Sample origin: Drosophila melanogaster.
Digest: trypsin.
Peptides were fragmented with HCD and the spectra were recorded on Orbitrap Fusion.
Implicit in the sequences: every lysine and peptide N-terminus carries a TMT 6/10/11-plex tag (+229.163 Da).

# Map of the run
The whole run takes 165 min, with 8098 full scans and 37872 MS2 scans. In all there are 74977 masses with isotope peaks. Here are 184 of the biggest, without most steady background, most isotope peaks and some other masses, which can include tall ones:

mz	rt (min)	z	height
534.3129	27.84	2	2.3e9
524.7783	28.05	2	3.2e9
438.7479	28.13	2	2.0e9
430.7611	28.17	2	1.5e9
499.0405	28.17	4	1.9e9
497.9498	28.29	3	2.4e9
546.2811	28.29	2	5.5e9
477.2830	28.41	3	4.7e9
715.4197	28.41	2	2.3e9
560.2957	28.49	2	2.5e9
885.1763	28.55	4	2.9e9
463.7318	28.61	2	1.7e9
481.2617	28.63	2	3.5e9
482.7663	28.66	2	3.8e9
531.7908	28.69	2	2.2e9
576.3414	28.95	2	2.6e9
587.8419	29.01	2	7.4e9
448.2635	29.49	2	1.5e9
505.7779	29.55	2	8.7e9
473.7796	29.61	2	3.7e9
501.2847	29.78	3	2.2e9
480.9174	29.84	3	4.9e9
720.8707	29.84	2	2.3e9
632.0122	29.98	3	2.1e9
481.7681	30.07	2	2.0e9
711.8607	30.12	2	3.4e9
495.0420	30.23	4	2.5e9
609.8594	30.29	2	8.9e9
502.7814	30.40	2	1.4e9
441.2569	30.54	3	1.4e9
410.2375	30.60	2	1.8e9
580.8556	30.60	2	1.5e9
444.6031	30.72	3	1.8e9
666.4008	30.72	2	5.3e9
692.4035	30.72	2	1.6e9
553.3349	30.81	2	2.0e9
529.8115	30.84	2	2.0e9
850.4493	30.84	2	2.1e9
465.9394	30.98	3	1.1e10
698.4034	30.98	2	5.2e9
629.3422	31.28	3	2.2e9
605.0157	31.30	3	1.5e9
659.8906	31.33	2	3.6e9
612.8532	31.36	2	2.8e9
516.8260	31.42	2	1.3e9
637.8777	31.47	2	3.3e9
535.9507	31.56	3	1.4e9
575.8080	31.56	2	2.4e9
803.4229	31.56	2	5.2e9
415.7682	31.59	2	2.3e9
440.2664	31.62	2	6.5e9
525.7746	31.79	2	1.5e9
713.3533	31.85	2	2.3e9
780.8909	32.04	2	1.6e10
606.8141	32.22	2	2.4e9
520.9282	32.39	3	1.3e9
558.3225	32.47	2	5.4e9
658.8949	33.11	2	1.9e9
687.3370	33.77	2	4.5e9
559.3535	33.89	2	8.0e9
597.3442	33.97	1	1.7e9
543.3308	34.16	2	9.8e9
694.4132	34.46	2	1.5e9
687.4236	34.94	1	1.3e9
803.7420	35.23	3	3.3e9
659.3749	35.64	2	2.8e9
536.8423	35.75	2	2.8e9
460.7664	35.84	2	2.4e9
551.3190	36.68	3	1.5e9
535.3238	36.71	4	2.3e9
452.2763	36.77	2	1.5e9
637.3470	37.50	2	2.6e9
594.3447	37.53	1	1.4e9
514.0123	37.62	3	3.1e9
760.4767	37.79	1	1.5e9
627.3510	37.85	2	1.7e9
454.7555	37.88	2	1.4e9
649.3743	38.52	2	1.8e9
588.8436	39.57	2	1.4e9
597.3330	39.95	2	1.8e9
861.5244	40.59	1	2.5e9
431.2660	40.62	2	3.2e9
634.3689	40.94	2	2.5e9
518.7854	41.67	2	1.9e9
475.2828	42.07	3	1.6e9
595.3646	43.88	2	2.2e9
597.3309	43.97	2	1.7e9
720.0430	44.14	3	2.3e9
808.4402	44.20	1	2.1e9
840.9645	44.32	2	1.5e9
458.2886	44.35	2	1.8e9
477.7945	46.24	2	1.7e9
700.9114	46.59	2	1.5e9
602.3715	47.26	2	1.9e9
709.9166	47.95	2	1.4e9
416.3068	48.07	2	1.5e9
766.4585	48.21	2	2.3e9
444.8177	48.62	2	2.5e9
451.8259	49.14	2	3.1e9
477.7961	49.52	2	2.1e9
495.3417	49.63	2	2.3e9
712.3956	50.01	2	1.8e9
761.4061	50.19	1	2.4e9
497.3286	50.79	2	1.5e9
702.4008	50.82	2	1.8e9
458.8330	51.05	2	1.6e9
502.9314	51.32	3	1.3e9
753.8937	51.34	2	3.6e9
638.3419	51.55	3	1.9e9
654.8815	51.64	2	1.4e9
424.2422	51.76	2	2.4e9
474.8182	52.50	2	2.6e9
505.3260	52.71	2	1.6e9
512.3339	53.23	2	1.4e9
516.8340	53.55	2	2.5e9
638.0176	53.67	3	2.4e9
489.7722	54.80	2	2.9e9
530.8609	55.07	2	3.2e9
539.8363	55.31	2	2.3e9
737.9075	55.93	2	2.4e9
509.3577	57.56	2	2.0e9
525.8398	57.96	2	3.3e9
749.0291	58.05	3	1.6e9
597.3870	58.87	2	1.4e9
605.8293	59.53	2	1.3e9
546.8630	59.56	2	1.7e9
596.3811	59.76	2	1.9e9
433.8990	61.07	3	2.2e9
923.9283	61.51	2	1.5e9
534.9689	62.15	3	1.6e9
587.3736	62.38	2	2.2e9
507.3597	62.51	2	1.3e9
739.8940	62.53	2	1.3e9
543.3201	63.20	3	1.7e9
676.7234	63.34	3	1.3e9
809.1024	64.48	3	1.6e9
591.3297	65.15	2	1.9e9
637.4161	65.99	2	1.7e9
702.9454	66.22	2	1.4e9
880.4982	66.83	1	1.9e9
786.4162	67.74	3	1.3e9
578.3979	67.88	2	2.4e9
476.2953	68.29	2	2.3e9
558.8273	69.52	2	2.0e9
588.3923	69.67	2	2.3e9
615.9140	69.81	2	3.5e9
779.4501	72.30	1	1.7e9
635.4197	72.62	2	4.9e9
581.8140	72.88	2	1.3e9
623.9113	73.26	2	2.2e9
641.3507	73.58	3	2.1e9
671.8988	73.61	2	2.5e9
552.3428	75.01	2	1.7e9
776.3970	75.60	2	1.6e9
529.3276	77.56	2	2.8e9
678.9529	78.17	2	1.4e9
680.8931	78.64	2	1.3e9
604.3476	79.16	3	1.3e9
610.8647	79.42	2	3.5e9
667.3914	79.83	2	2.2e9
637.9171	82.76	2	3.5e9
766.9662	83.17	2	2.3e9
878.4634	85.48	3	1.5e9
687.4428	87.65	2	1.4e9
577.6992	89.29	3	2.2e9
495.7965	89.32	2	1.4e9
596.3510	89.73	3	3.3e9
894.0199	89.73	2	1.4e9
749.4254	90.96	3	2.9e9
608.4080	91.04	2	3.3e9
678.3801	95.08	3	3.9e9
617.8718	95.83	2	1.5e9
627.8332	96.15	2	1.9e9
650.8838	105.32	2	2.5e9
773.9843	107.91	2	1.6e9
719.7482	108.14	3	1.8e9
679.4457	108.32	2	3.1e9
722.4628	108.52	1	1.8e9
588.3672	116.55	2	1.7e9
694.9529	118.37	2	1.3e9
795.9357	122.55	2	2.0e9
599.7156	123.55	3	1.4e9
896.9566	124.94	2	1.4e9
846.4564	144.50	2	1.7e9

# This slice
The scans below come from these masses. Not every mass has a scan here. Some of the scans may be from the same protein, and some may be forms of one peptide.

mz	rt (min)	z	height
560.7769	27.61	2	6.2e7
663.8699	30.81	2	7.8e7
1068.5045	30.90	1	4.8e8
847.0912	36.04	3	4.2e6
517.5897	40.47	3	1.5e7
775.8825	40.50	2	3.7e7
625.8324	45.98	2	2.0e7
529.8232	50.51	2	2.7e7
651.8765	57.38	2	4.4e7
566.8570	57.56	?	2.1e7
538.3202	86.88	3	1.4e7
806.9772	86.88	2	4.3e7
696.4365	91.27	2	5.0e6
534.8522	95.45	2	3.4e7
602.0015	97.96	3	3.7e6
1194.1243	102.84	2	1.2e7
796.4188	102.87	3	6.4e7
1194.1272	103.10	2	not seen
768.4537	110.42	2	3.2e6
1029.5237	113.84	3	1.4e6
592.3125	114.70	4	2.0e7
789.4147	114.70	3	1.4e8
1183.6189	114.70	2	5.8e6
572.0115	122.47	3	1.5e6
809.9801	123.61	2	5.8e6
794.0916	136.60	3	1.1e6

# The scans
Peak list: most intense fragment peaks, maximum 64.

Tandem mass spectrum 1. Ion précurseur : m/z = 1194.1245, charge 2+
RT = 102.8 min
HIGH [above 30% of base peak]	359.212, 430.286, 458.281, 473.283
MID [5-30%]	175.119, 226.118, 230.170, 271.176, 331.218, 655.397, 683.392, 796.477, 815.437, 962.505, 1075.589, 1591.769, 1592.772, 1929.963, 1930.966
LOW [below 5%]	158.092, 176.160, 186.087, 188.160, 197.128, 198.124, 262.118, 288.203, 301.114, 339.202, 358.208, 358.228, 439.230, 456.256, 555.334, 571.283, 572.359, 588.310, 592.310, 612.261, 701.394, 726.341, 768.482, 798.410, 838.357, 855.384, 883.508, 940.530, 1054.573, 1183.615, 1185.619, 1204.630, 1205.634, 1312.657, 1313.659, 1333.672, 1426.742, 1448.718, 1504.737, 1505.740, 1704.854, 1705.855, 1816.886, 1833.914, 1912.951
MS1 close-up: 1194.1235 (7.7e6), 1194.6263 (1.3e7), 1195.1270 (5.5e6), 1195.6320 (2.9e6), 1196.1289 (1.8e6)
Annotation: 158.092 [y1-NH3] | 175.119 [y1] | 186.087 [int. GQ] | 197.128 [int. VP] | 198.124 [int. PQ-CO] | 226.118 [int. PQ] | 230.170 [intact tag] | 262.118 [int. FN] | 271.176 [y2-NH3] | 288.203 [y2] | 301.114 [int. GNE] | 331.218 [a1] | 339.202 [int. PQL] | 359.212 [b1] | 430.286 [a2] | 456.256 [y4-NH3] | 458.281 [b2] | 473.283 [y4] | 555.334 [b3] | 571.283 [y5-NH3] | 588.310 [y5] | 655.397 [a4] | 683.392 [b4] | 701.394 [y6] | 768.482 [a5] | 796.477 [b5] | 798.410 [y7-NH3] | 815.437 [y7] | 883.508 [b6] | 940.530 [b7] | 962.505 [y8] | 1054.573 [b8] | 1075.589 [y9] | 1183.615 [b9] | 1185.619 [prec-NH3^2] | 1204.630 [y10] | 1205.634 [y10+i] | 1312.657 [b10] | 1313.659 [b10+i] | 1333.672 [y11] | 1504.737 [y13] | 1505.740 [y13+i] | 1591.769 [y14] | 1592.772 [y14+i] | 1704.854 [y15] | 1705.855 [y15+i] | 1912.951 [y17-NH3] | 1929.963 [y17] | 1930.966 [y17+i]
Candidate: EVPQLSGNEELFNLDGQIR - confident
From: Lipid droplet-associated hydrolase (sturkopf, Q9W0H3)

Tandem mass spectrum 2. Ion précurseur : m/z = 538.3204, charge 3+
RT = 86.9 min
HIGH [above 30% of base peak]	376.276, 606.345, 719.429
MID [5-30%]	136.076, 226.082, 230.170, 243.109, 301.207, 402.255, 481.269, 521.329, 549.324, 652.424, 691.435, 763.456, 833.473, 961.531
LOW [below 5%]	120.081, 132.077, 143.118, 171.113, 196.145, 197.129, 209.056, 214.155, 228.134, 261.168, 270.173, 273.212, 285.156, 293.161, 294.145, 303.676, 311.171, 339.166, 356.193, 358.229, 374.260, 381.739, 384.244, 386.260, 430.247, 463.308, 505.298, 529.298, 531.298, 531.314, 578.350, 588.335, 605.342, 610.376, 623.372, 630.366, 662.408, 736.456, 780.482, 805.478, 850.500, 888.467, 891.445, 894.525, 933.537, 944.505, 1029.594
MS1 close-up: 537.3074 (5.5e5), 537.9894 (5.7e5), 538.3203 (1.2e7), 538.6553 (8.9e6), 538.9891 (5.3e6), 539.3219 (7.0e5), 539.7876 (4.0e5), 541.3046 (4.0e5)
Annotation: 120.081 [immonium F] | 136.076 [immonium Y] | 143.118 [int. GL-CO] | 171.113 [int. GL] | 228.134 [int. LN] | 230.170 [intact tag] | 243.109 [int. NQ] | 270.173 [y2^2] | 273.212 [a1] | 285.156 [int. GLN] | 301.207 [b1] | 356.193 [int. LNQ] | 374.260 [a2] | 376.276 [y1] | 384.244 [b2-H2O] | 402.255 [b2] | 521.329 [a3] | 531.314 [b3-H2O] | 549.324 [b3] | 578.350 [a4] | 588.335 [b4-H2O] | 606.345 [b4] | 652.424 [y3] | 691.435 [a5] | 719.429 [b5] | 763.456 [y4-NH3] | 780.482 [y4] | 805.478 [a6] | 833.473 [b6] | 894.525 [y5] | 933.537 [a7] | 944.505 [b7-NH3] | 961.531 [b7]
Candidate: ATFGLNQLYK - confident
From: Thioredoxin-related transmembrane protein 2 homolog (CG11007, Q7JW12)

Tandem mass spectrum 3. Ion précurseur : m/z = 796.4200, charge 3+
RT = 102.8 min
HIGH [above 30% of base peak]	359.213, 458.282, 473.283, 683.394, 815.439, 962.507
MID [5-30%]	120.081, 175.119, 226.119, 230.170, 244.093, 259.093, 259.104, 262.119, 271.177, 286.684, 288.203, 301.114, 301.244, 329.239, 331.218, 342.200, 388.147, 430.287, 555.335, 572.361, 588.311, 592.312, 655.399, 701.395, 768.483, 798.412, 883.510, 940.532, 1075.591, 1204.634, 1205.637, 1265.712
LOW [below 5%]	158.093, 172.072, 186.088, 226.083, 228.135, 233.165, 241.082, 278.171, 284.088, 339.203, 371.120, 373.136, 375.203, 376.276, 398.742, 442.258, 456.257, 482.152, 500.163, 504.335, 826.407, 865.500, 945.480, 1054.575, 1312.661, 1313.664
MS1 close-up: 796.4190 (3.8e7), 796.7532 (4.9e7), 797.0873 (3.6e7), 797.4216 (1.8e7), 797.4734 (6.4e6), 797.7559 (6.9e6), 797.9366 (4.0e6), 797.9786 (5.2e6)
Same neutral mass as scan 1, in a different charge state and at about the same time. Shared peaks include scan 1's y2, y4, y5, y6, y7, y8, y9 and y10.
Annotation: 120.081 [immonium F] | 158.093 [y1-NH3] | 172.072 [int. GN] | 175.119 [y1] | 186.088 [int. GQ] | 226.083 [int. NE-H2O] | 226.119 [int. PQ] | 228.135 [int. NL] | 230.170 [intact tag] | 241.082 [int. EE-H2O] | 244.093 [int. NE] | 259.093 [int. EE] | 259.104 [int. SGN] | 262.119 [int. FN] | 271.177 [y2-NH3] | 288.203 [y2] | 301.114 [int. GNE] | 331.218 [a1] | 339.203 [int. PQL] | 342.200 [y6-H2O^2] | 359.213 [b1] | 373.136 [int. NEE] | 375.203 [int. LFN] | 388.147 [int. SGNE] | 430.287 [a2] | 456.257 [y4-NH3] | 458.282 [b2] | 473.283 [y4] | 555.335 [b3] | 588.311 [y5] | 655.399 [a4] | 683.394 [b4] | 701.395 [y6] | 798.412 [y7-NH3] | 815.439 [y7] | 865.500 [b6-H2O] | 883.510 [b6] | 940.532 [b7] | 945.480 [y8-NH3] | 962.507 [y8] | 1054.575 [b8] | 1075.591 [y9] | 1204.634 [y10] | 1205.637 [y10+i] | 1312.661 [b10] | 1313.664 [b10+i]
Candidate: EVPQLSGNEELFNLDGQIR - confident
From: Lipid droplet-associated hydrolase (sturkopf, Q9W0H3)

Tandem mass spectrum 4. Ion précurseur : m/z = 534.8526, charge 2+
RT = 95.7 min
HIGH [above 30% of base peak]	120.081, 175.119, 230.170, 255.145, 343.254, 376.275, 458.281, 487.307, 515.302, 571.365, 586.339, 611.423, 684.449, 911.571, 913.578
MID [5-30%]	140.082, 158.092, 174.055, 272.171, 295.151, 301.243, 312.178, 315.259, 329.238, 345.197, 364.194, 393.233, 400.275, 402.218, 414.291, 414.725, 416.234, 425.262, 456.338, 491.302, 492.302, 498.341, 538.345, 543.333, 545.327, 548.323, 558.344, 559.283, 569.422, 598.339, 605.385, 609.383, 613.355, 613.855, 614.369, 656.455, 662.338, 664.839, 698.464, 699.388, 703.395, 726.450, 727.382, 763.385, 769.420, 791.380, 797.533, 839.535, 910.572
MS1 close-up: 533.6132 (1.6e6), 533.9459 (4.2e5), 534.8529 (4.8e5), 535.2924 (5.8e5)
Annotation: none
Candidate: unknown

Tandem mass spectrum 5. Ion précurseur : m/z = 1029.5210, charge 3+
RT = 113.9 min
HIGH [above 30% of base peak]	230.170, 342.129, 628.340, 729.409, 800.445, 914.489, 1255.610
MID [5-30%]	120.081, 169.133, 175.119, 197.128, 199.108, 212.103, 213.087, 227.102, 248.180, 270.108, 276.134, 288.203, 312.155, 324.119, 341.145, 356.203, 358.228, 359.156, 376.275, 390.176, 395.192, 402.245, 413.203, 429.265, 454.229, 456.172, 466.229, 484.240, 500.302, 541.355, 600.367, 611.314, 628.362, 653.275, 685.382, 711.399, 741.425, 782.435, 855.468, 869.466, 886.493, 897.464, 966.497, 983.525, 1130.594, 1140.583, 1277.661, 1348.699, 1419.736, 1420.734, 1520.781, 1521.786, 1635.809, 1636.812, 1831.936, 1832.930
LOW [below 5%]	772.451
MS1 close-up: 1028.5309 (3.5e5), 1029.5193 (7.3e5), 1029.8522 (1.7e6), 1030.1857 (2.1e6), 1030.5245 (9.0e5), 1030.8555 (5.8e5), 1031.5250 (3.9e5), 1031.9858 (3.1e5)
Annotation: 120.081 [immonium F] | 169.133 [int. PV-CO] | 175.119 [y1] | 197.128 [int. PV] | 199.108 [int. PE-CO] | 212.103 [int. NP] | 213.087 [int. DP] | 227.102 [int. PE] | 230.170 [intact tag] | 276.134 [int. FQ] | 288.203 [y2] | 312.155 [int. DPV] | 324.119 [int. PED-H2O] | 341.145 [int. NPE] | 342.129 [int. PED] | 358.228 [b1] | 359.156 [int. DTAA] | 390.176 [int. FQN] | 402.245 [y3] | 413.203 [int. PVDT] | 429.265 [b2] | 454.229 [int. NLPE] | 456.172 [int. NPED] | 484.240 [int. PVDTA] | 500.302 [b3] | 600.367 [a4] | 611.314 [y5-NH3] | 628.340 [y5] | 628.362 [b4] | 653.275 [int. PEDPVD] | 711.399 [b5-H2O] | 729.409 [b5] | 741.425 [y6] | 772.451 [a6] | 782.435 [b6-H2O] | 800.445 [b6] | 855.468 [y7] | 886.493 [a7] | 897.464 [b7-NH3] | 914.489 [b7] | 966.497 [y8-NH3] | 983.525 [y8] | 1130.594 [y9] | 1140.583 [b9] | 1255.610 [b10] | 1277.661 [y10] | 1348.699 [y11] | 1419.736 [y12] | 1420.734 [y12+i] | 1520.781 [y13] | 1521.786 [y13+i] | 1635.809 [y14] | 1636.812 [y14+i] | 1831.936 [y16] | 1832.930 [y16+i]
Candidate: QAAQTANPEDPVDTAAFFQNLPENLR - confident
From: HECT-type E3 ubiquitin transferase (HUWE1, X2JF73)

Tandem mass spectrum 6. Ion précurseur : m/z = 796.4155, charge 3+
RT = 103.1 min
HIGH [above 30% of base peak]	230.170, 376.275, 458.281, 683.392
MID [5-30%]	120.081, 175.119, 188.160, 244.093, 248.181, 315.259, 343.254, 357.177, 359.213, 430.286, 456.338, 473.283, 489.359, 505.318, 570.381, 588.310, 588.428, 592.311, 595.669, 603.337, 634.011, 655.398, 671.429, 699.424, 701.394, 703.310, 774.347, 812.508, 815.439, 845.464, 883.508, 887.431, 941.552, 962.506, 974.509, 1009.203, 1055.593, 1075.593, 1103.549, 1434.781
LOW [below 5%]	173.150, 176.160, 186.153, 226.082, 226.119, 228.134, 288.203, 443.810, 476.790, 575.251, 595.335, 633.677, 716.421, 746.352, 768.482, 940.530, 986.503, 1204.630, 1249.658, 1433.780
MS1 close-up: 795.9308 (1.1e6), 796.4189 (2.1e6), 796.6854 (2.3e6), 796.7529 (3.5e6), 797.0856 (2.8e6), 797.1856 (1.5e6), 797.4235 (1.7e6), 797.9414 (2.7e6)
Same neutral mass as scan 1, at another charge and at about the same time. Recurring here: that scan's y2, y4, y5, y6, y7, y8, y9 and y10.
Annotation: 120.081 [immonium F] | 175.119 [y1] | 230.170 [intact tag] | 288.203 [y2] | 359.213 [b1] | 430.286 [a2] | 458.281 [b2] | 473.283 [y4] | 588.310 [y5] | 655.398 [a4] | 683.392 [b4] | 701.394 [y6] | 815.439 [y7] | 883.508 [b6] | 940.530 [b7] | 962.506 [y8] | 1075.593 [y9] | 1204.630 [y10]
Candidate: EVPQLSGNEELFNLDGQIR - confident
From: Lipid droplet-associated hydrolase (sturkopf, Q9W0H3)

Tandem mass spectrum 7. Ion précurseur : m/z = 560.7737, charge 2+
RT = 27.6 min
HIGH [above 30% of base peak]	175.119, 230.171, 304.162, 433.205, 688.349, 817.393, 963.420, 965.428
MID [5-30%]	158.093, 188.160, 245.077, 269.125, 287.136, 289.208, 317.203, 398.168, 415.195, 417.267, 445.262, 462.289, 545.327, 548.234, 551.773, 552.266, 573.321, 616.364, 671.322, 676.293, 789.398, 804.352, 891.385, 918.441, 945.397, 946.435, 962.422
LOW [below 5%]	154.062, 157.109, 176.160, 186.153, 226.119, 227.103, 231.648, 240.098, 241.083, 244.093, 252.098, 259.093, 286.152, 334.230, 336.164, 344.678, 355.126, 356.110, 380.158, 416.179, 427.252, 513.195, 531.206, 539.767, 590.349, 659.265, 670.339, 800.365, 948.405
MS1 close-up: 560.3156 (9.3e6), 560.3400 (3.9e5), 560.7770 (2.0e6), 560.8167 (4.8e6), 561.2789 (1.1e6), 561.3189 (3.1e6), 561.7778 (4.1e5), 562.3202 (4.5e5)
Annotation: 157.109 [y1-H2O] | 158.093 [y1-NH3] | 175.119 [y1] | 230.171 [intact tag] | 241.083 [int. EE-H2O] | 244.093 [int. QD] | 245.077 [int. DE] | 259.093 [int. EE] | 286.152 [y2-H2O] | 287.136 [y2-NH3] | 289.208 [a1] | 304.162 [y2] | 317.203 [b1] | 415.195 [y3-H2O] | 416.179 [y3-NH3] | 417.267 [a2] | 427.252 [b2-H2O] | 433.205 [y3] | 445.262 [b2] | 531.206 [y4-NH3] | 545.327 [a3] | 548.234 [y4] | 551.773 [prec-H2O^2] | 552.266 [prec-NH3^2] | 573.321 [b3] | 659.265 [y5-NH3] | 670.339 [b4-H2O] | 671.322 [b4-NH3] | 676.293 [y5] | 688.349 [b4] | 789.398 [a5] | 800.365 [b5-NH3] | 804.352 [y6] | 817.393 [b5] | 918.441 [a6] | 946.435 [b6]
Candidate: SQQDEER - confident
From: Tropomyosin-2 (Tm2, P09491)

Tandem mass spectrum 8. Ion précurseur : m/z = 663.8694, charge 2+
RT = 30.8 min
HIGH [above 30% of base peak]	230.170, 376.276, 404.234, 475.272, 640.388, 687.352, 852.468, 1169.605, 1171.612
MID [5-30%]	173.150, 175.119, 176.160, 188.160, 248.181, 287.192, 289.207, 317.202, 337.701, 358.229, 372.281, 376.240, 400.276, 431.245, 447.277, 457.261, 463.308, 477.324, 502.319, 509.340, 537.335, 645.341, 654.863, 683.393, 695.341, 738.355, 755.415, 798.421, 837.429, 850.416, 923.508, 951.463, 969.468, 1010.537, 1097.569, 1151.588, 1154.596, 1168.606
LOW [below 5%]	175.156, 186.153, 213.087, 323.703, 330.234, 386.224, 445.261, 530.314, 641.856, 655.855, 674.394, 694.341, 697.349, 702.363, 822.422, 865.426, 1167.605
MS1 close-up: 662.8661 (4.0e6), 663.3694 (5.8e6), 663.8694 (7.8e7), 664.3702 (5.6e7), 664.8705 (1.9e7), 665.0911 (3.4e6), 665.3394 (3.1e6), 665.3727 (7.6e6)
Annotation: 213.087 [int. PD] | 230.170 [intact tag] | 289.207 [a1] | 317.202 [b1] | 376.240 [a2] | 376.276 [y1] | 386.224 [b2-H2O] | 404.234 [b2] | 447.277 [a3] | 457.261 [b3-H2O] | 475.272 [b3] | 477.324 [y2] | 640.388 [y3] | 654.863 [prec-H2O^2] | 687.352 [b5] | 755.415 [y4] | 822.422 [a6] | 850.416 [b6] | 852.468 [y5] | 923.508 [y6] | 951.463 [b7] | 1010.537 [y7]
Candidate: SSAPDYTK - confident
From: RH07106p (Dmel\CG3061, Q9VFP0)

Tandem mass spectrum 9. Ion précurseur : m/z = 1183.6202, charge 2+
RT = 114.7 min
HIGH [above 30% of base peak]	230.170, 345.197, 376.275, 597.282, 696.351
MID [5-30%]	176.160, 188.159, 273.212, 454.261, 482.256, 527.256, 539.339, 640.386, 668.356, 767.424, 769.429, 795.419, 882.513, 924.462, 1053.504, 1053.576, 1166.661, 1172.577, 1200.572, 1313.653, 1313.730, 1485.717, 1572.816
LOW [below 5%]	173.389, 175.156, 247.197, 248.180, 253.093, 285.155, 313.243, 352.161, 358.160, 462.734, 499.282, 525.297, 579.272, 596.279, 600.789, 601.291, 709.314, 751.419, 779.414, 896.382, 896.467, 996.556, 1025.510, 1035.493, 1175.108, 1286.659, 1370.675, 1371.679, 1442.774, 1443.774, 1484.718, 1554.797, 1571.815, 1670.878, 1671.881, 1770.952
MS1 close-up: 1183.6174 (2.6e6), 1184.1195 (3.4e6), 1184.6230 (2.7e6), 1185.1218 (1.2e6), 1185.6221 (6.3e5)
Annotation: 230.170 [intact tag] | 253.093 [int. HD] | 285.155 [int. IGN] | 345.197 [b1] | 352.161 [int. HDV] | 358.160 [int. VEE] | 376.275 [y1] | 454.261 [a2] | 482.256 [b2] | 539.339 [y2] | 579.272 [b3-H2O] | 597.282 [b3] | 600.789 [b8^2] | 601.291 [b8^2+i] | 640.386 [y3] | 668.356 [a4] | 696.351 [b4] | 751.419 [y4-H2O] | 767.424 [a5] | 769.429 [y4] | 795.419 [b5] | 882.513 [y5] | 896.467 [a6] | 924.462 [b6] | 996.556 [y6] | 1025.510 [a7] | 1035.493 [b7-H2O] | 1053.504 [b7] | 1053.576 [y7] | 1166.661 [y8] | 1172.577 [a8] | 1175.108 [prec-NH3^2] | 1200.572 [b8] | 1313.653 [b9] | 1313.730 [y9] | 1370.675 [b10] | 1371.679 [b10+i] | 1442.774 [y10] | 1443.774 [y10+i] | 1484.718 [b11] | 1485.717 [b11+i] | 1554.797 [y11-NH3] | 1571.815 [y11] | 1572.816 [y11+i] | 1670.878 [y12]
Candidate: DHDVVEEFIGNIETYK - confident
From: Activity-regulated cytoskeleton associated protein 1 (Arc1, Q7K1U0)

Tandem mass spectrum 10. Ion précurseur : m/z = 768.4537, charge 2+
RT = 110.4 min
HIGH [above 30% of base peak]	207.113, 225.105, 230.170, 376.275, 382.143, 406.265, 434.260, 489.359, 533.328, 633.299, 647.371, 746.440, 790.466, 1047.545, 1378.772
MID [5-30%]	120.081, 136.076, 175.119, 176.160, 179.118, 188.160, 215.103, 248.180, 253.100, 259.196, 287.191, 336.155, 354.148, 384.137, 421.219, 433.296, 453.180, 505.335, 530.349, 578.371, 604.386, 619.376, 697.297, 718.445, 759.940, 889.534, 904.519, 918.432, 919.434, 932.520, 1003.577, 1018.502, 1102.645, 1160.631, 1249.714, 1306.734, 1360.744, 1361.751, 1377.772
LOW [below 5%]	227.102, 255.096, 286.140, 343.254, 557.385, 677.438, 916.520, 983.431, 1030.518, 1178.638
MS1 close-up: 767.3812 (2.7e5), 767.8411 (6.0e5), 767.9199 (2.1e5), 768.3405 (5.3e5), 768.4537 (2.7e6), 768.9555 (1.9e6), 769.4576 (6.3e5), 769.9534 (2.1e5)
Annotation: 120.081 [immonium F] | 230.170 [intact tag] | 259.196 [a1] | 287.191 [b1] | 376.275 [y1] | 406.265 [a2] | 434.260 [b2] | 489.359 [y2] | 505.335 [a3] | 533.328 [b3] | 604.386 [y3] | 619.376 [a4] | 647.371 [b4] | 718.445 [a5] | 746.440 [b5] | 759.940 [prec-NH3^2] | 790.466 [y4] | 889.534 [y5] | 904.519 [a6] | 932.520 [b6] | 1003.577 [y6] | 1030.518 [b7-NH3] | 1047.545 [b7] | 1102.645 [y7] | 1160.631 [b8] | 1249.714 [y8]
Candidate: GFVNVWDLK - confident
From: Telomerase Cajal body protein 1 homolog (WDR79, Q6NL34)

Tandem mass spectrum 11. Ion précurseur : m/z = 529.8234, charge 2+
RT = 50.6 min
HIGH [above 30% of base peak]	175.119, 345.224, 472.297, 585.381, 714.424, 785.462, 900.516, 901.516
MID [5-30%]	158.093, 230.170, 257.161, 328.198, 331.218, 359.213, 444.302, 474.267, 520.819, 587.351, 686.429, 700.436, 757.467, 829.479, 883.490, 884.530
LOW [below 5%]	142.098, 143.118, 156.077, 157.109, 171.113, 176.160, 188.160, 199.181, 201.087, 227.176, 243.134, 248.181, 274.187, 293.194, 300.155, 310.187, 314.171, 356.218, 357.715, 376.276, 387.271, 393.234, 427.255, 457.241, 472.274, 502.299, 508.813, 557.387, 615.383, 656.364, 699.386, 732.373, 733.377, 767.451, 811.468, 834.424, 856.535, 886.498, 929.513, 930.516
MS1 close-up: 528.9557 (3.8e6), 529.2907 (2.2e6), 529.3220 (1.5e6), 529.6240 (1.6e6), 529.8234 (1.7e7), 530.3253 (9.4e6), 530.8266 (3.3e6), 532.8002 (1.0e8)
Annotation: 143.118 [int. AV-CO] | 157.109 [y1-H2O] | 158.093 [y1-NH3] | 171.113 [int. AV] | 175.119 [y1] | 199.181 [int. LI-CO] | 201.087 [int. EA] | 227.176 [int. LI] | 230.170 [intact tag] | 243.134 [int. IE] | 257.161 [y2-NH3] | 274.187 [y2] | 300.155 [int. EAV] | 314.171 [int. IEA] | 328.198 [y3-NH3] | 331.218 [a1] | 345.224 [y3] | 356.218 [int. LIE] | 359.213 [b1] | 427.255 [int. LIEA] | 444.302 [a2] | 457.241 [y4-NH3] | 472.297 [b2] | 474.267 [y4] | 520.819 [prec-H2O^2] | 557.387 [a3] | 585.381 [b3] | 587.351 [y5] | 686.429 [a4] | 700.436 [y6] | 714.424 [b4] | 757.467 [a5] | 767.451 [b5-H2O] | 785.462 [b5] | 856.535 [a6] | 884.530 [b6]
Candidate: ELIEAVR - confident
From: Activity-regulated cytoskeleton associated protein 1 (Arc1, Q7K1U0)

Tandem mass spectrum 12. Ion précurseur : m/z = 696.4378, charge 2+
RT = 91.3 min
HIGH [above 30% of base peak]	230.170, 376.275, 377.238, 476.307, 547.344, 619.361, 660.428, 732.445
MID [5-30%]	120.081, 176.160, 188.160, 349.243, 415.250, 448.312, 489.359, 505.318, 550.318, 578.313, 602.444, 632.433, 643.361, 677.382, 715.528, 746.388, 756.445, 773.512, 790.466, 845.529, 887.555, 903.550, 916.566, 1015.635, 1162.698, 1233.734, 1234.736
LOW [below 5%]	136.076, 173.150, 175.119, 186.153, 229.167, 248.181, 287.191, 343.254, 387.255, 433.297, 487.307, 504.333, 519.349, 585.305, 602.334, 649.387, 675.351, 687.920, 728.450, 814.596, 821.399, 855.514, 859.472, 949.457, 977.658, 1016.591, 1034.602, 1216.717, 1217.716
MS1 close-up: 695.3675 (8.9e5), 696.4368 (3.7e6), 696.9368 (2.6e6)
Annotation: 120.081 [immonium F] | 230.170 [intact tag] | 349.243 [a1] | 376.275 [y1] | 377.238 [b1] | 448.312 [a2] | 476.307 [b2] | 487.307 [y2-H2O] | 505.318 [y2] | 519.349 [a3] | 547.344 [b3] | 602.334 [y3-NH3] | 619.361 [y3] | 632.433 [a4] | 660.428 [b4] | 687.920 [prec-NH3^2] | 732.445 [y4] | 773.512 [b5] | 845.529 [y5] | 887.555 [b6] | 916.566 [y6] | 1015.635 [y7] | 1016.591 [b7]
Candidate: FVALINEK - confident
From: MIP05648p1 (CG4398-RA, K4NCP9)
Probable second peptide in the scan: GQYVLLIK, charge 2, m/z 696.45; its peaks: 415.250 [b2] | 489.359 [y2] | 578.313 [b3] | 602.444 [y3] | 677.382 [b4] | 715.528 [y4] | 790.466 [b5] | 814.596 [y5] | 903.550 [b6] | 977.658 [y6]

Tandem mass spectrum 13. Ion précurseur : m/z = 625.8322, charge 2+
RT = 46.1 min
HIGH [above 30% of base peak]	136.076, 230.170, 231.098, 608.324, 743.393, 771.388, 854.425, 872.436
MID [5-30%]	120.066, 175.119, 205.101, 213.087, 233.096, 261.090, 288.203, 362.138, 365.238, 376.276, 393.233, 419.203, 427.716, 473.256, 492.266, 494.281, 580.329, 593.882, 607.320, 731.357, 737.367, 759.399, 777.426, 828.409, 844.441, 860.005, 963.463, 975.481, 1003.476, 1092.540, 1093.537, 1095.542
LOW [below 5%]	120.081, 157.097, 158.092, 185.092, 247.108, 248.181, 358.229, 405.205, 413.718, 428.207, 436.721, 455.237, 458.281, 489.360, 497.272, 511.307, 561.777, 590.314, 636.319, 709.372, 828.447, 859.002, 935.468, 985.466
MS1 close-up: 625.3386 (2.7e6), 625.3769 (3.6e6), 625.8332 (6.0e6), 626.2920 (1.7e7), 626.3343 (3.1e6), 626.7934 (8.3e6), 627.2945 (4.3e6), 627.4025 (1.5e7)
Annotation: 120.081 [immonium F] | 158.092 [y1-NH3] | 175.119 [y1] | 230.170 [intact tag] | 288.203 [y2] | 492.266 [b2] | 497.272 [y4-NH3] | 608.324 [a4] | 636.319 [b4] | 709.372 [a5] | 737.367 [b5] | 759.399 [y7] | 935.468 [a7] | 963.463 [b7]
Candidate: FDGSTPELR - fairly confident
From: LD12611p (CG5340, Q86B83)

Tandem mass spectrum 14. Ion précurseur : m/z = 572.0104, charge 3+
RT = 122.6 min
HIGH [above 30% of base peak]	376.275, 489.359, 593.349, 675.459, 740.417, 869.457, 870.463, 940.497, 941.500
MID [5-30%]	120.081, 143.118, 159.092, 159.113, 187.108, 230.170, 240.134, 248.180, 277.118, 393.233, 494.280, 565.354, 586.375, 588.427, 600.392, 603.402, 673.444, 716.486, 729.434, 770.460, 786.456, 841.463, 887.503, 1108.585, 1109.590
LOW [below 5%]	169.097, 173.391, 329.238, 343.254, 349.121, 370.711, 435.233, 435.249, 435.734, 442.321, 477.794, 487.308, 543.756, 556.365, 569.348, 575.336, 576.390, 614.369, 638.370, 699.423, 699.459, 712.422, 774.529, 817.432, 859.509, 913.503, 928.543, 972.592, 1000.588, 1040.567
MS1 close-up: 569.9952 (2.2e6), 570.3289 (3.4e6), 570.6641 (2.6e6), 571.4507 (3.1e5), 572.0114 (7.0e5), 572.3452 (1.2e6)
Annotation: 120.081 [immonium F] | 159.113 [int. VS-CO] | 169.097 [int. VS-H2O] | 187.108 [int. VS] | 230.170 [intact tag] | 277.118 [int. FE] | 376.275 [y1] | 393.233 [b1] | 489.359 [y2] | 494.280 [b2] | 565.354 [a3] | 575.336 [b3-H2O] | 588.427 [y3] | 593.349 [b3] | 675.459 [y4] | 712.422 [a4] | 740.417 [b4] | 774.529 [y5] | 841.463 [a5] | 869.457 [b5] | 870.463 [b5+i] | 940.497 [b6] | 941.500 [b6+i] | 1108.585 [b8-H2O]
Candidate: YTVFEAVSVLK - confident
From: RH49330p (Sccpdh2, Q9VG81)

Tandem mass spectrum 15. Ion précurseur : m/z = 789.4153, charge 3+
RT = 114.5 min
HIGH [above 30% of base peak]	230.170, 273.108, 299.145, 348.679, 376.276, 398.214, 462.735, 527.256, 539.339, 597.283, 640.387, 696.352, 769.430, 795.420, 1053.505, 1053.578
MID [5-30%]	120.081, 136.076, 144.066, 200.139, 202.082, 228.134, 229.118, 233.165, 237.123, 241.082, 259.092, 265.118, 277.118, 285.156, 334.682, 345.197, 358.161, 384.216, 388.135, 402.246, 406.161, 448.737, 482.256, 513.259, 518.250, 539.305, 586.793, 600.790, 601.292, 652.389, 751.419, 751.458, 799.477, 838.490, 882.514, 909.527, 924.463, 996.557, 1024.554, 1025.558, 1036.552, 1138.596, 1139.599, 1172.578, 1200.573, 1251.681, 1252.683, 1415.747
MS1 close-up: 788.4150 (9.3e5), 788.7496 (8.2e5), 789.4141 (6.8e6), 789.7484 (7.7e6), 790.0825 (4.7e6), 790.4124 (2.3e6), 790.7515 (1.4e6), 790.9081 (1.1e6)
The same neutral mass as scan 9, at another charge and at about the same time. The peaks in common include scan 9's b8^2, y1, y2, y3, y4, y5, y6 and y7.
Annotation: 120.081 [immonium F] | 136.076 [immonium Y] | 200.139 [int. NI-CO] | 228.134 [int. NI] | 229.118 [int. VE] | 230.170 [intact tag] | 237.123 [int. TY-CO] | 241.082 [int. EE-H2O] | 259.092 [int. EE] | 265.118 [int. TY] | 277.118 [int. EF] | 285.156 [int. IGN] | 299.145 [b3^2] | 345.197 [b1] | 348.679 [b4^2] | 358.161 [int. VEE] | 376.276 [y1] | 398.214 [b5^2] | 406.161 [int. EEF] | 462.735 [b6^2] | 482.256 [b2] | 518.250 [b7-H2O^2] | 527.256 [b7^2] | 539.339 [y2] | 597.283 [b3] | 600.790 [b8^2] | 601.292 [b8^2+i] | 640.387 [y3] | 696.352 [b4] | 751.419 [y4-H2O] | 769.430 [y4] | 795.420 [b5] | 882.514 [y5] | 924.463 [b6] | 996.557 [y6] | 1036.552 [y7-NH3] | 1053.505 [b7] | 1053.578 [y7] | 1172.578 [a8] | 1200.573 [b8]
Candidate: DHDVVEEFIGNIETYK - confident
From: Activity-regulated cytoskeleton associated protein 1 (Arc1, Q7K1U0)

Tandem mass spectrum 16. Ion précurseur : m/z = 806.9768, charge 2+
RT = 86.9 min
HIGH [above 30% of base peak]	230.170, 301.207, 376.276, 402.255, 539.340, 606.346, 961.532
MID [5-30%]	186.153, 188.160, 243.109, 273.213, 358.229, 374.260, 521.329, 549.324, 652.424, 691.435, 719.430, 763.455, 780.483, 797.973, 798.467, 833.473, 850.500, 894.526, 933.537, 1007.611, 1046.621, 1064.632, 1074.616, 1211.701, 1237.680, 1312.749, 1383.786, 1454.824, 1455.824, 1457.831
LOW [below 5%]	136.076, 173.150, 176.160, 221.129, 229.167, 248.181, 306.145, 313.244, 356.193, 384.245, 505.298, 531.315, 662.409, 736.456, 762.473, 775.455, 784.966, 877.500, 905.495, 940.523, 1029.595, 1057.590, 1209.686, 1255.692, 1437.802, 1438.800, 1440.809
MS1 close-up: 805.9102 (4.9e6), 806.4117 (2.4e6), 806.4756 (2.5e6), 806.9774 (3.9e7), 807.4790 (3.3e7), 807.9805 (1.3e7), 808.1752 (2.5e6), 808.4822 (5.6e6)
The same neutral mass as scan 2, in a different charge state and at about the same time. Recurring here: scan 2's b4, b5, b6, b7, y1, y3, y4 and y5.
Annotation: 136.076 [immonium Y] | 230.170 [intact tag] | 243.109 [int. NQ] | 273.213 [a1] | 301.207 [b1] | 306.145 [int. TFG] | 356.193 [int. LNQ] | 374.260 [a2] | 376.276 [y1] | 384.245 [b2-H2O] | 402.255 [b2] | 521.329 [a3] | 531.315 [b3-H2O] | 539.340 [y2] | 549.324 [b3] | 606.346 [b4] | 652.424 [y3] | 691.435 [a5] | 719.430 [b5] | 762.473 [y4-H2O] | 763.455 [y4-NH3] | 780.483 [y4] | 797.973 [prec-H2O^2] | 798.467 [prec-NH3^2] | 833.473 [b6] | 877.500 [y5-NH3] | 894.526 [y5] | 933.537 [a7] | 961.532 [b7] | 1007.611 [y6] | 1046.621 [a8] | 1057.590 [b8-NH3] | 1064.632 [y7] | 1074.616 [b8] | 1209.686 [a9] | 1211.701 [y8] | 1237.680 [b9] | 1312.749 [y9]
Candidate: ATFGLNQLYK - confident
From: Thioredoxin-related transmembrane protein 2 homolog (CG11007, Q7JW12)

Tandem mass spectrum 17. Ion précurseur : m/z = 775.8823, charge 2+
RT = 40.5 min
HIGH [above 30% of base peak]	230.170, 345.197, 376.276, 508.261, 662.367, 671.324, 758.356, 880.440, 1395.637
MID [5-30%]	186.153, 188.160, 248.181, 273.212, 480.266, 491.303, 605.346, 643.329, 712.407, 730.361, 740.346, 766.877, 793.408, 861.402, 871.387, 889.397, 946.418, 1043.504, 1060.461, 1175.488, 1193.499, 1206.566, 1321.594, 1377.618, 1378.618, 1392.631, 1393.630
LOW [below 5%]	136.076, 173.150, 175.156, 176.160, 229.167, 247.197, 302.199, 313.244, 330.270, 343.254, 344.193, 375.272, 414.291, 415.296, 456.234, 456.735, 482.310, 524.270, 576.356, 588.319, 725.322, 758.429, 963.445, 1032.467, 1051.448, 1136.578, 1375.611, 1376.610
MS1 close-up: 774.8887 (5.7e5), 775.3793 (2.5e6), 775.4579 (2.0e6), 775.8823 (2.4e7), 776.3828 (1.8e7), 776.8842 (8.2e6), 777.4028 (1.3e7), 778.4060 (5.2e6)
Annotation: 136.076 [immonium Y] | 230.170 [intact tag] | 345.197 [b1] | 376.276 [y1] | 480.266 [a2] | 491.303 [y2] | 508.261 [b2] | 588.319 [y3-NH3] | 605.346 [y3] | 643.329 [a3] | 662.367 [y4] | 671.324 [b3] | 730.361 [a4] | 740.346 [b4-H2O] | 758.356 [b4] | 766.877 [prec-H2O^2] | 793.408 [y5] | 861.402 [a5] | 871.387 [b5-H2O] | 880.440 [y6] | 889.397 [b5] | 946.418 [b6] | 1032.467 [a7] | 1043.504 [y7] | 1060.461 [b7] | 1175.488 [b8] | 1206.566 [y8]
Candidate: DYYSMGNDK - confident
From: Aminopeptidase (Dmel\CG31198, Q8IN25)

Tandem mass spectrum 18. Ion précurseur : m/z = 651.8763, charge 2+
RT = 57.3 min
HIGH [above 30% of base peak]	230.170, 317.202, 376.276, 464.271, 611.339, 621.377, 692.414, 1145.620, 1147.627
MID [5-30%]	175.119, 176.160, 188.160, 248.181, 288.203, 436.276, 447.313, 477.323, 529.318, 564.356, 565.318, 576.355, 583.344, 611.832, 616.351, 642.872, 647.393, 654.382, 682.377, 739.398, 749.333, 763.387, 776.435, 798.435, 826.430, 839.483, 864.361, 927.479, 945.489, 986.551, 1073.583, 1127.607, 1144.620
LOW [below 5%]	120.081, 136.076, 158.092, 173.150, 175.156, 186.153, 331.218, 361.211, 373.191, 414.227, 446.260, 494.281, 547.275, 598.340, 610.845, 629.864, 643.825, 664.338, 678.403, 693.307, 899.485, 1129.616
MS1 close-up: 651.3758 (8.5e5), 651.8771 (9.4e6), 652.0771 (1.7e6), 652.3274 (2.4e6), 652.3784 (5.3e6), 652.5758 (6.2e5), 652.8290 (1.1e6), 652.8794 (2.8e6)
Annotation: 120.081 [immonium F] | 230.170 [intact tag] | 317.202 [b1] | 376.276 [y1] | 436.276 [a2] | 446.260 [b2-H2O] | 464.271 [b2] | 477.323 [y2] | 564.356 [y3] | 583.344 [a3] | 611.339 [b3] | 621.377 [y4] | 642.872 [prec-H2O^2] | 654.382 [a4] | 682.377 [b4] | 692.414 [y5] | 739.398 [b5] | 798.435 [a6] | 826.430 [b6] | 839.483 [y6] | 899.485 [a7] | 927.479 [b7] | 986.551 [y7]
Candidate: SFFAGSTK - confident
From: RE35124p (BEST:HL05962, Q7JY89)

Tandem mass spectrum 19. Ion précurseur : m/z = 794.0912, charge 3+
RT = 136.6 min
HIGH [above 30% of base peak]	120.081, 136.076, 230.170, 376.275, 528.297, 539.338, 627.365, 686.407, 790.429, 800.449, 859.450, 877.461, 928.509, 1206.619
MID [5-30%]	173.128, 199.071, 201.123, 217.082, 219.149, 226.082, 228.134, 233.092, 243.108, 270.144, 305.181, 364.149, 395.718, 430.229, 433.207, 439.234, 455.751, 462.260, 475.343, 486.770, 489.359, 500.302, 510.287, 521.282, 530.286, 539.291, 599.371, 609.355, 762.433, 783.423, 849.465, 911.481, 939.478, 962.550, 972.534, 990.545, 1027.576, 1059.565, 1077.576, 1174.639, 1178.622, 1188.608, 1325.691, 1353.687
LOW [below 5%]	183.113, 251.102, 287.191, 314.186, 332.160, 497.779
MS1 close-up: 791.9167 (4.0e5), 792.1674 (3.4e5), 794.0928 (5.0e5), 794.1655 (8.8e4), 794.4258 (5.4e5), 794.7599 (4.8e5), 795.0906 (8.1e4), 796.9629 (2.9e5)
Annotation: 120.081 [immonium F] | 136.076 [immonium Y] | 173.128 [int. SL-CO] | 183.113 [int. SL-H2O] | 199.071 [int. SE-H2O] | 201.123 [int. SL] | 217.082 [int. SE] | 228.134 [int. VQ] | 230.170 [intact tag] | 233.092 [int. YS-H2O] | 243.108 [int. QN] | 251.102 [int. YS] | 287.191 [b1] | 364.149 [int. SEF] | 376.275 [y1] | 500.302 [a4] | 510.287 [b4-H2O] | 528.297 [b4] | 539.338 [y2] | 599.371 [a5] | 609.355 [b5-H2O] | 627.365 [b5] | 686.407 [y3] | 762.433 [a6] | 783.423 [y4-NH3] | 790.429 [b6] | 800.449 [y4] | 849.465 [a7] | 859.450 [b7-H2O] | 877.461 [b7] | 911.481 [y5-NH3] | 928.509 [y5] | 962.550 [a8] | 972.534 [b8-H2O] | 990.545 [b8] | 1027.576 [y6] | 1059.565 [b9-H2O] | 1077.576 [b9] | 1174.639 [y7] | 1178.622 [a10] | 1188.608 [b10-H2O] | 1206.619 [b10] | 1325.691 [a11] | 1353.687 [b11]
Candidate: GPGSVYSLSEFVQNFYK - confident
From: Protein N-terminal glutamine amidohydrolase (tun, Q7K2Y9)

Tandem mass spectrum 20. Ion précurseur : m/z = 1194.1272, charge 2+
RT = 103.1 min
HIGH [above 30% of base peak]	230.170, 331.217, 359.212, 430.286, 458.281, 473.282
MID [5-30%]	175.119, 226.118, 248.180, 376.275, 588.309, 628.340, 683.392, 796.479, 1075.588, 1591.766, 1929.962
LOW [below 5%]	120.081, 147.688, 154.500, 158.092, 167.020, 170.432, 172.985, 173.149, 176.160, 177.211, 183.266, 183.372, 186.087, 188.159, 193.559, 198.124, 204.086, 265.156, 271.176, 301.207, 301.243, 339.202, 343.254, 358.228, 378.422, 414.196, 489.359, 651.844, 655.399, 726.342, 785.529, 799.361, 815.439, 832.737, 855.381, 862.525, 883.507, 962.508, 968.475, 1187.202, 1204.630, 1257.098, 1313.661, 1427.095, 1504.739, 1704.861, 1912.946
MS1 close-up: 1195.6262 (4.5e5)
Same neutral mass as scan 3, in a different charge state and at about the same time. Shared peaks include scan 3's b6, y1, y4, y5, y7, y8, y9 and y10.
Annotation: 120.081 [immonium F] | 158.092 [y1-NH3] | 175.119 [y1] | 186.087 [int. GQ] | 198.124 [int. PQ-CO] | 226.118 [int. PQ] | 230.170 [intact tag] | 271.176 [y2-NH3] | 331.217 [a1] | 339.202 [int. PQL] | 359.212 [b1] | 414.196 [int. LDGQ] | 430.286 [a2] | 458.281 [b2] | 473.282 [y4] | 588.309 [y5] | 655.399 [a4] | 683.392 [b4] | 796.479 [b5] | 815.439 [y7] | 883.507 [b6] | 962.508 [y8] | 1075.588 [y9] | 1204.630 [y10] | 1504.739 [y13] | 1591.766 [y14] | 1704.861 [y15] | 1912.946 [y17-NH3] | 1929.962 [y17]
Candidate: EVPQLSGNEELFNLDGQIR - confident
From: Lipid droplet-associated hydrolase (sturkopf, Q9W0H3)

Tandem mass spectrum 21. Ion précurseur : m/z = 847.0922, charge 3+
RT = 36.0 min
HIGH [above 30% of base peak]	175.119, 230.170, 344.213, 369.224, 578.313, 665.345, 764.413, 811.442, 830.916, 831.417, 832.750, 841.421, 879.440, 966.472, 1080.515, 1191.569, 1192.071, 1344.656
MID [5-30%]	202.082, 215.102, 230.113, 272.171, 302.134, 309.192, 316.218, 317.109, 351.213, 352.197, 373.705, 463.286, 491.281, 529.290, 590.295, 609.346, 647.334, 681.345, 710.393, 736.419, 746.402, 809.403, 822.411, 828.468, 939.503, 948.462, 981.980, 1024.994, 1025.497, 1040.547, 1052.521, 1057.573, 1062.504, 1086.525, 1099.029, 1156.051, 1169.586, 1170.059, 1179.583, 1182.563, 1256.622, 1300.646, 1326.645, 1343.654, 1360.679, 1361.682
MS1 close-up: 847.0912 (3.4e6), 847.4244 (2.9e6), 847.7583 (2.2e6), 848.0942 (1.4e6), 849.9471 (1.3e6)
Annotation: 175.119 [y1] | 202.082 [int. SN] | 215.102 [int. VD] | 230.113 [int. TQ] | 230.170 [intact tag] | 272.171 [y2] | 302.134 [int. SVD] | 316.218 [a1] | 317.109 [int. DSN] | 344.213 [b1] | 351.213 [y3-H2O] | 352.197 [y3-NH3] | 369.224 [y3] | 463.286 [a2] | 491.281 [b2] | 529.290 [y9^2] | 578.313 [b3] | 609.346 [y5-NH3] | 647.334 [b4-H2O] | 665.345 [b4] | 710.393 [y6-NH3] | 736.419 [a5] | 746.402 [b5-H2O] | 764.413 [b5] | 811.442 [y7-NH3] | 828.468 [y7] | 830.916 [y15^2] | 831.417 [y15^2+i] | 841.421 [prec-NH3^3] | 879.440 [b6] | 939.503 [y8-NH3] | 948.462 [b7-H2O] | 966.472 [b7] | 1024.994 [y19^2] | 1040.547 [y9-NH3] | 1052.521 [a8] | 1057.573 [y9] | 1062.504 [b8-H2O] | 1080.515 [b8] | 1169.586 [y10-NH3] | 1179.583 [b9] | 1256.622 [y11-NH3] | 1343.654 [y12-NH3] | 1344.656 [y12-NH3+i] | 1360.679 [y12] | 1361.682 [y12+i]
Candidate: NFSSVDSNVSSETQTTTRPPR - confident
From: HECT-type E3 ubiquitin transferase (HUWE1, X2JF73)

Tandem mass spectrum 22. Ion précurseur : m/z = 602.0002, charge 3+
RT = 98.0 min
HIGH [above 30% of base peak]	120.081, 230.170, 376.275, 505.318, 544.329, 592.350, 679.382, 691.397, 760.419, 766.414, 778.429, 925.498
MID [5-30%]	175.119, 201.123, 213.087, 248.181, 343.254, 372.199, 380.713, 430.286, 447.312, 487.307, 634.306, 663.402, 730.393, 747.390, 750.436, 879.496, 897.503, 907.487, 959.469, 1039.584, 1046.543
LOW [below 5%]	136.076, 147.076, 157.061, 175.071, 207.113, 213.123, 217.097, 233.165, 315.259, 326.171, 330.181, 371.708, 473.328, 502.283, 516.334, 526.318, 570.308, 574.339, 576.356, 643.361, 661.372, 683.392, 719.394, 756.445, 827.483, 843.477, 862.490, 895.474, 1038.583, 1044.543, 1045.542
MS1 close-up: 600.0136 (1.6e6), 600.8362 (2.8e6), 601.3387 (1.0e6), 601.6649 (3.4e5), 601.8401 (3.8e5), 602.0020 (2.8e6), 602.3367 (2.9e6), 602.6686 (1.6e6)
Annotation: 120.081 [immonium F] | 147.076 [int. SS-CO] | 157.061 [int. SS-H2O] | 175.071 [int. SS] | 201.123 [int. LS] | 230.170 [intact tag] | 315.259 [a1] | 343.254 [b1] | 376.275 [y1] | 430.286 [b2] | 487.307 [y2-H2O] | 505.318 [y2] | 516.334 [a3] | 526.318 [b3-H2O] | 544.329 [b3] | 574.339 [y3-H2O] | 592.350 [y3] | 661.372 [y4-H2O] | 663.402 [a4] | 679.382 [y4] | 691.397 [b4] | 750.436 [a5] | 760.419 [b5-H2O] | 766.414 [y5] | 778.429 [b5] | 879.496 [y6] | 897.503 [a6] | 907.487 [b6-H2O] | 925.498 [b6] | 1038.583 [b7]
Candidate: LSNFSFLSSSEK - confident
From: WD repeat-containing protein 20 homolog (Wdr20, Q9VBC4)

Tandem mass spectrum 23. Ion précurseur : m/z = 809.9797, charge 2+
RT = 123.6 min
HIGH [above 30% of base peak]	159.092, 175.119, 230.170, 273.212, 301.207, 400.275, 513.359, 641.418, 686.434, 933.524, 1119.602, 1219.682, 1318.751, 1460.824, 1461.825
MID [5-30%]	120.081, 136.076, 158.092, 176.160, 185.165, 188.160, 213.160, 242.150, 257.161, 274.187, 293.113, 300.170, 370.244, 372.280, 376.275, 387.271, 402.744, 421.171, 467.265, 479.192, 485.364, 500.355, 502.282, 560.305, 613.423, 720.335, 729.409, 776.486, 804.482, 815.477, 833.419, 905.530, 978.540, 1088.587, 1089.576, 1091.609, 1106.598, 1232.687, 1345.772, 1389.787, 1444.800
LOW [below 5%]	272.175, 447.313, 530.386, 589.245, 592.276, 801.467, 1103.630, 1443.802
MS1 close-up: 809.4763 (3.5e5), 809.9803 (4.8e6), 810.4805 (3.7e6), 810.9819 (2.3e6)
Annotation: 136.076 [immonium Y] | 158.092 [y1-NH3] | 159.092 [immonium W] | 175.119 [y1] | 185.165 [int. VL-CO] | 213.160 [int. VL] | 230.170 [intact tag] | 242.150 [int. LQ] | 257.161 [y2-NH3] | 272.175 [int. WL-CO] | 273.212 [a1] | 274.187 [y2] | 293.113 [int. YE] | 300.170 [int. WL] | 301.207 [b1] | 370.244 [y3-NH3] | 372.280 [a2] | 387.271 [y3] | 400.275 [b2] | 421.171 [int. QYE] | 479.192 [int. YEW] | 485.364 [a3] | 500.355 [y4] | 513.359 [b3] | 592.276 [int. YEWL] | 613.423 [a4] | 641.418 [b4] | 686.434 [y5] | 776.486 [a5] | 801.467 [prec-NH3^2] | 804.482 [b5] | 815.477 [y6] | 905.530 [a6] | 933.524 [b6] | 978.540 [y7] | 1088.587 [y8-H2O] | 1089.576 [y8-NH3] | 1091.609 [a7] | 1106.598 [y8] | 1119.602 [b7] | 1219.682 [y9] | 1232.687 [b8] | 1318.751 [y10] | 1345.772 [b9]
Candidate: AVLQYEWLLVR - confident
From: LD14222p (pck-RC, E4NKM0)

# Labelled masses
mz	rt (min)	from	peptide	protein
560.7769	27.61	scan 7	SQQDEER	Tm2
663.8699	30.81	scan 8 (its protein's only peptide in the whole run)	SSAPDYTK	RH07106p (Q9VFP0) (rests on one peptide)
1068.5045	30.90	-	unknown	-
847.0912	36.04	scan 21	NFSSVDSNVSSETQTTTRPPR	HUWE1
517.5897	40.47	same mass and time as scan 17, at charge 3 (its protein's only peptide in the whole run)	DYYSMGNDK	Aminopeptidase (Q8IN25) (rests on one peptide)
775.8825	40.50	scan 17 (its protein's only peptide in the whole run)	DYYSMGNDK	Aminopeptidase (Q8IN25) (rests on one peptide)
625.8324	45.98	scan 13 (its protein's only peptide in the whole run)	FDGSTPELR	LD12611p (Q86B83) (rests on one peptide)
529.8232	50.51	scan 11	ELIEAVR	Arc1
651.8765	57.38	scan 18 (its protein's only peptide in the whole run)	SFFAGSTK	RE35124p (Q7JY89) (rests on one peptide)
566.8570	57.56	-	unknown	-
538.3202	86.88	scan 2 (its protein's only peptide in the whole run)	ATFGLNQLYK	CG11007 (rests on one peptide)
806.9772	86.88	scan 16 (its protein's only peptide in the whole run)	ATFGLNQLYK	CG11007 (rests on one peptide)
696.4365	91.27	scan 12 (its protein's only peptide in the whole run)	FVALINEK	MIP05648p1 (K4NCP9) (rests on one peptide)
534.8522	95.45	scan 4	unknown	-
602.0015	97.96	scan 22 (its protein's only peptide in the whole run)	LSNFSFLSSSEK	Wdr20 (rests on one peptide)
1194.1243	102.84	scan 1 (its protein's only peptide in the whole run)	EVPQLSGNEELFNLDGQIR	sturkopf (rests on one peptide)
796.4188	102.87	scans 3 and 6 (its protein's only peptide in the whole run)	EVPQLSGNEELFNLDGQIR	sturkopf (rests on one peptide)
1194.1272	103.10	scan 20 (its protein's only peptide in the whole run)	EVPQLSGNEELFNLDGQIR	sturkopf (rests on one peptide)
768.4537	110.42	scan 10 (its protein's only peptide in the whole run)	GFVNVWDLK	WDR79 (rests on one peptide)
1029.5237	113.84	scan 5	QAAQTANPEDPVDTAAFFQNLPENLR	HUWE1
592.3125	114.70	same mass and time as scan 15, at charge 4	DHDVVEEFIGNIETYK	Arc1
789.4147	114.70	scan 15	DHDVVEEFIGNIETYK	Arc1
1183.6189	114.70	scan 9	DHDVVEEFIGNIETYK	Arc1
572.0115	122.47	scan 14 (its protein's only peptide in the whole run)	YTVFEAVSVLK	Sccpdh2 (rests on one peptide)
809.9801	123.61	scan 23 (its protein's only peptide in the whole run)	AVLQYEWLLVR	pck-RC (rests on one peptide)
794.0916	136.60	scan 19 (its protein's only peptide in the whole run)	GPGSVYSLSEFVQNFYK	tun (rests on one peptide)

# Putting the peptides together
- Scans 5 and 21: 2 peptides of HECT-type E3 ubiquitin transferase (HUWE1, X2JF73). These scans cover residues 3302-3322 and 3747-3772 of its 5151 residues.
- Scans 9, 11 and 15: 2 peptides of Activity-regulated cytoskeleton associated protein 1 (Arc1, Q7K1U0). These scans cover residues 14-20 and 57-72 of its 254 residues.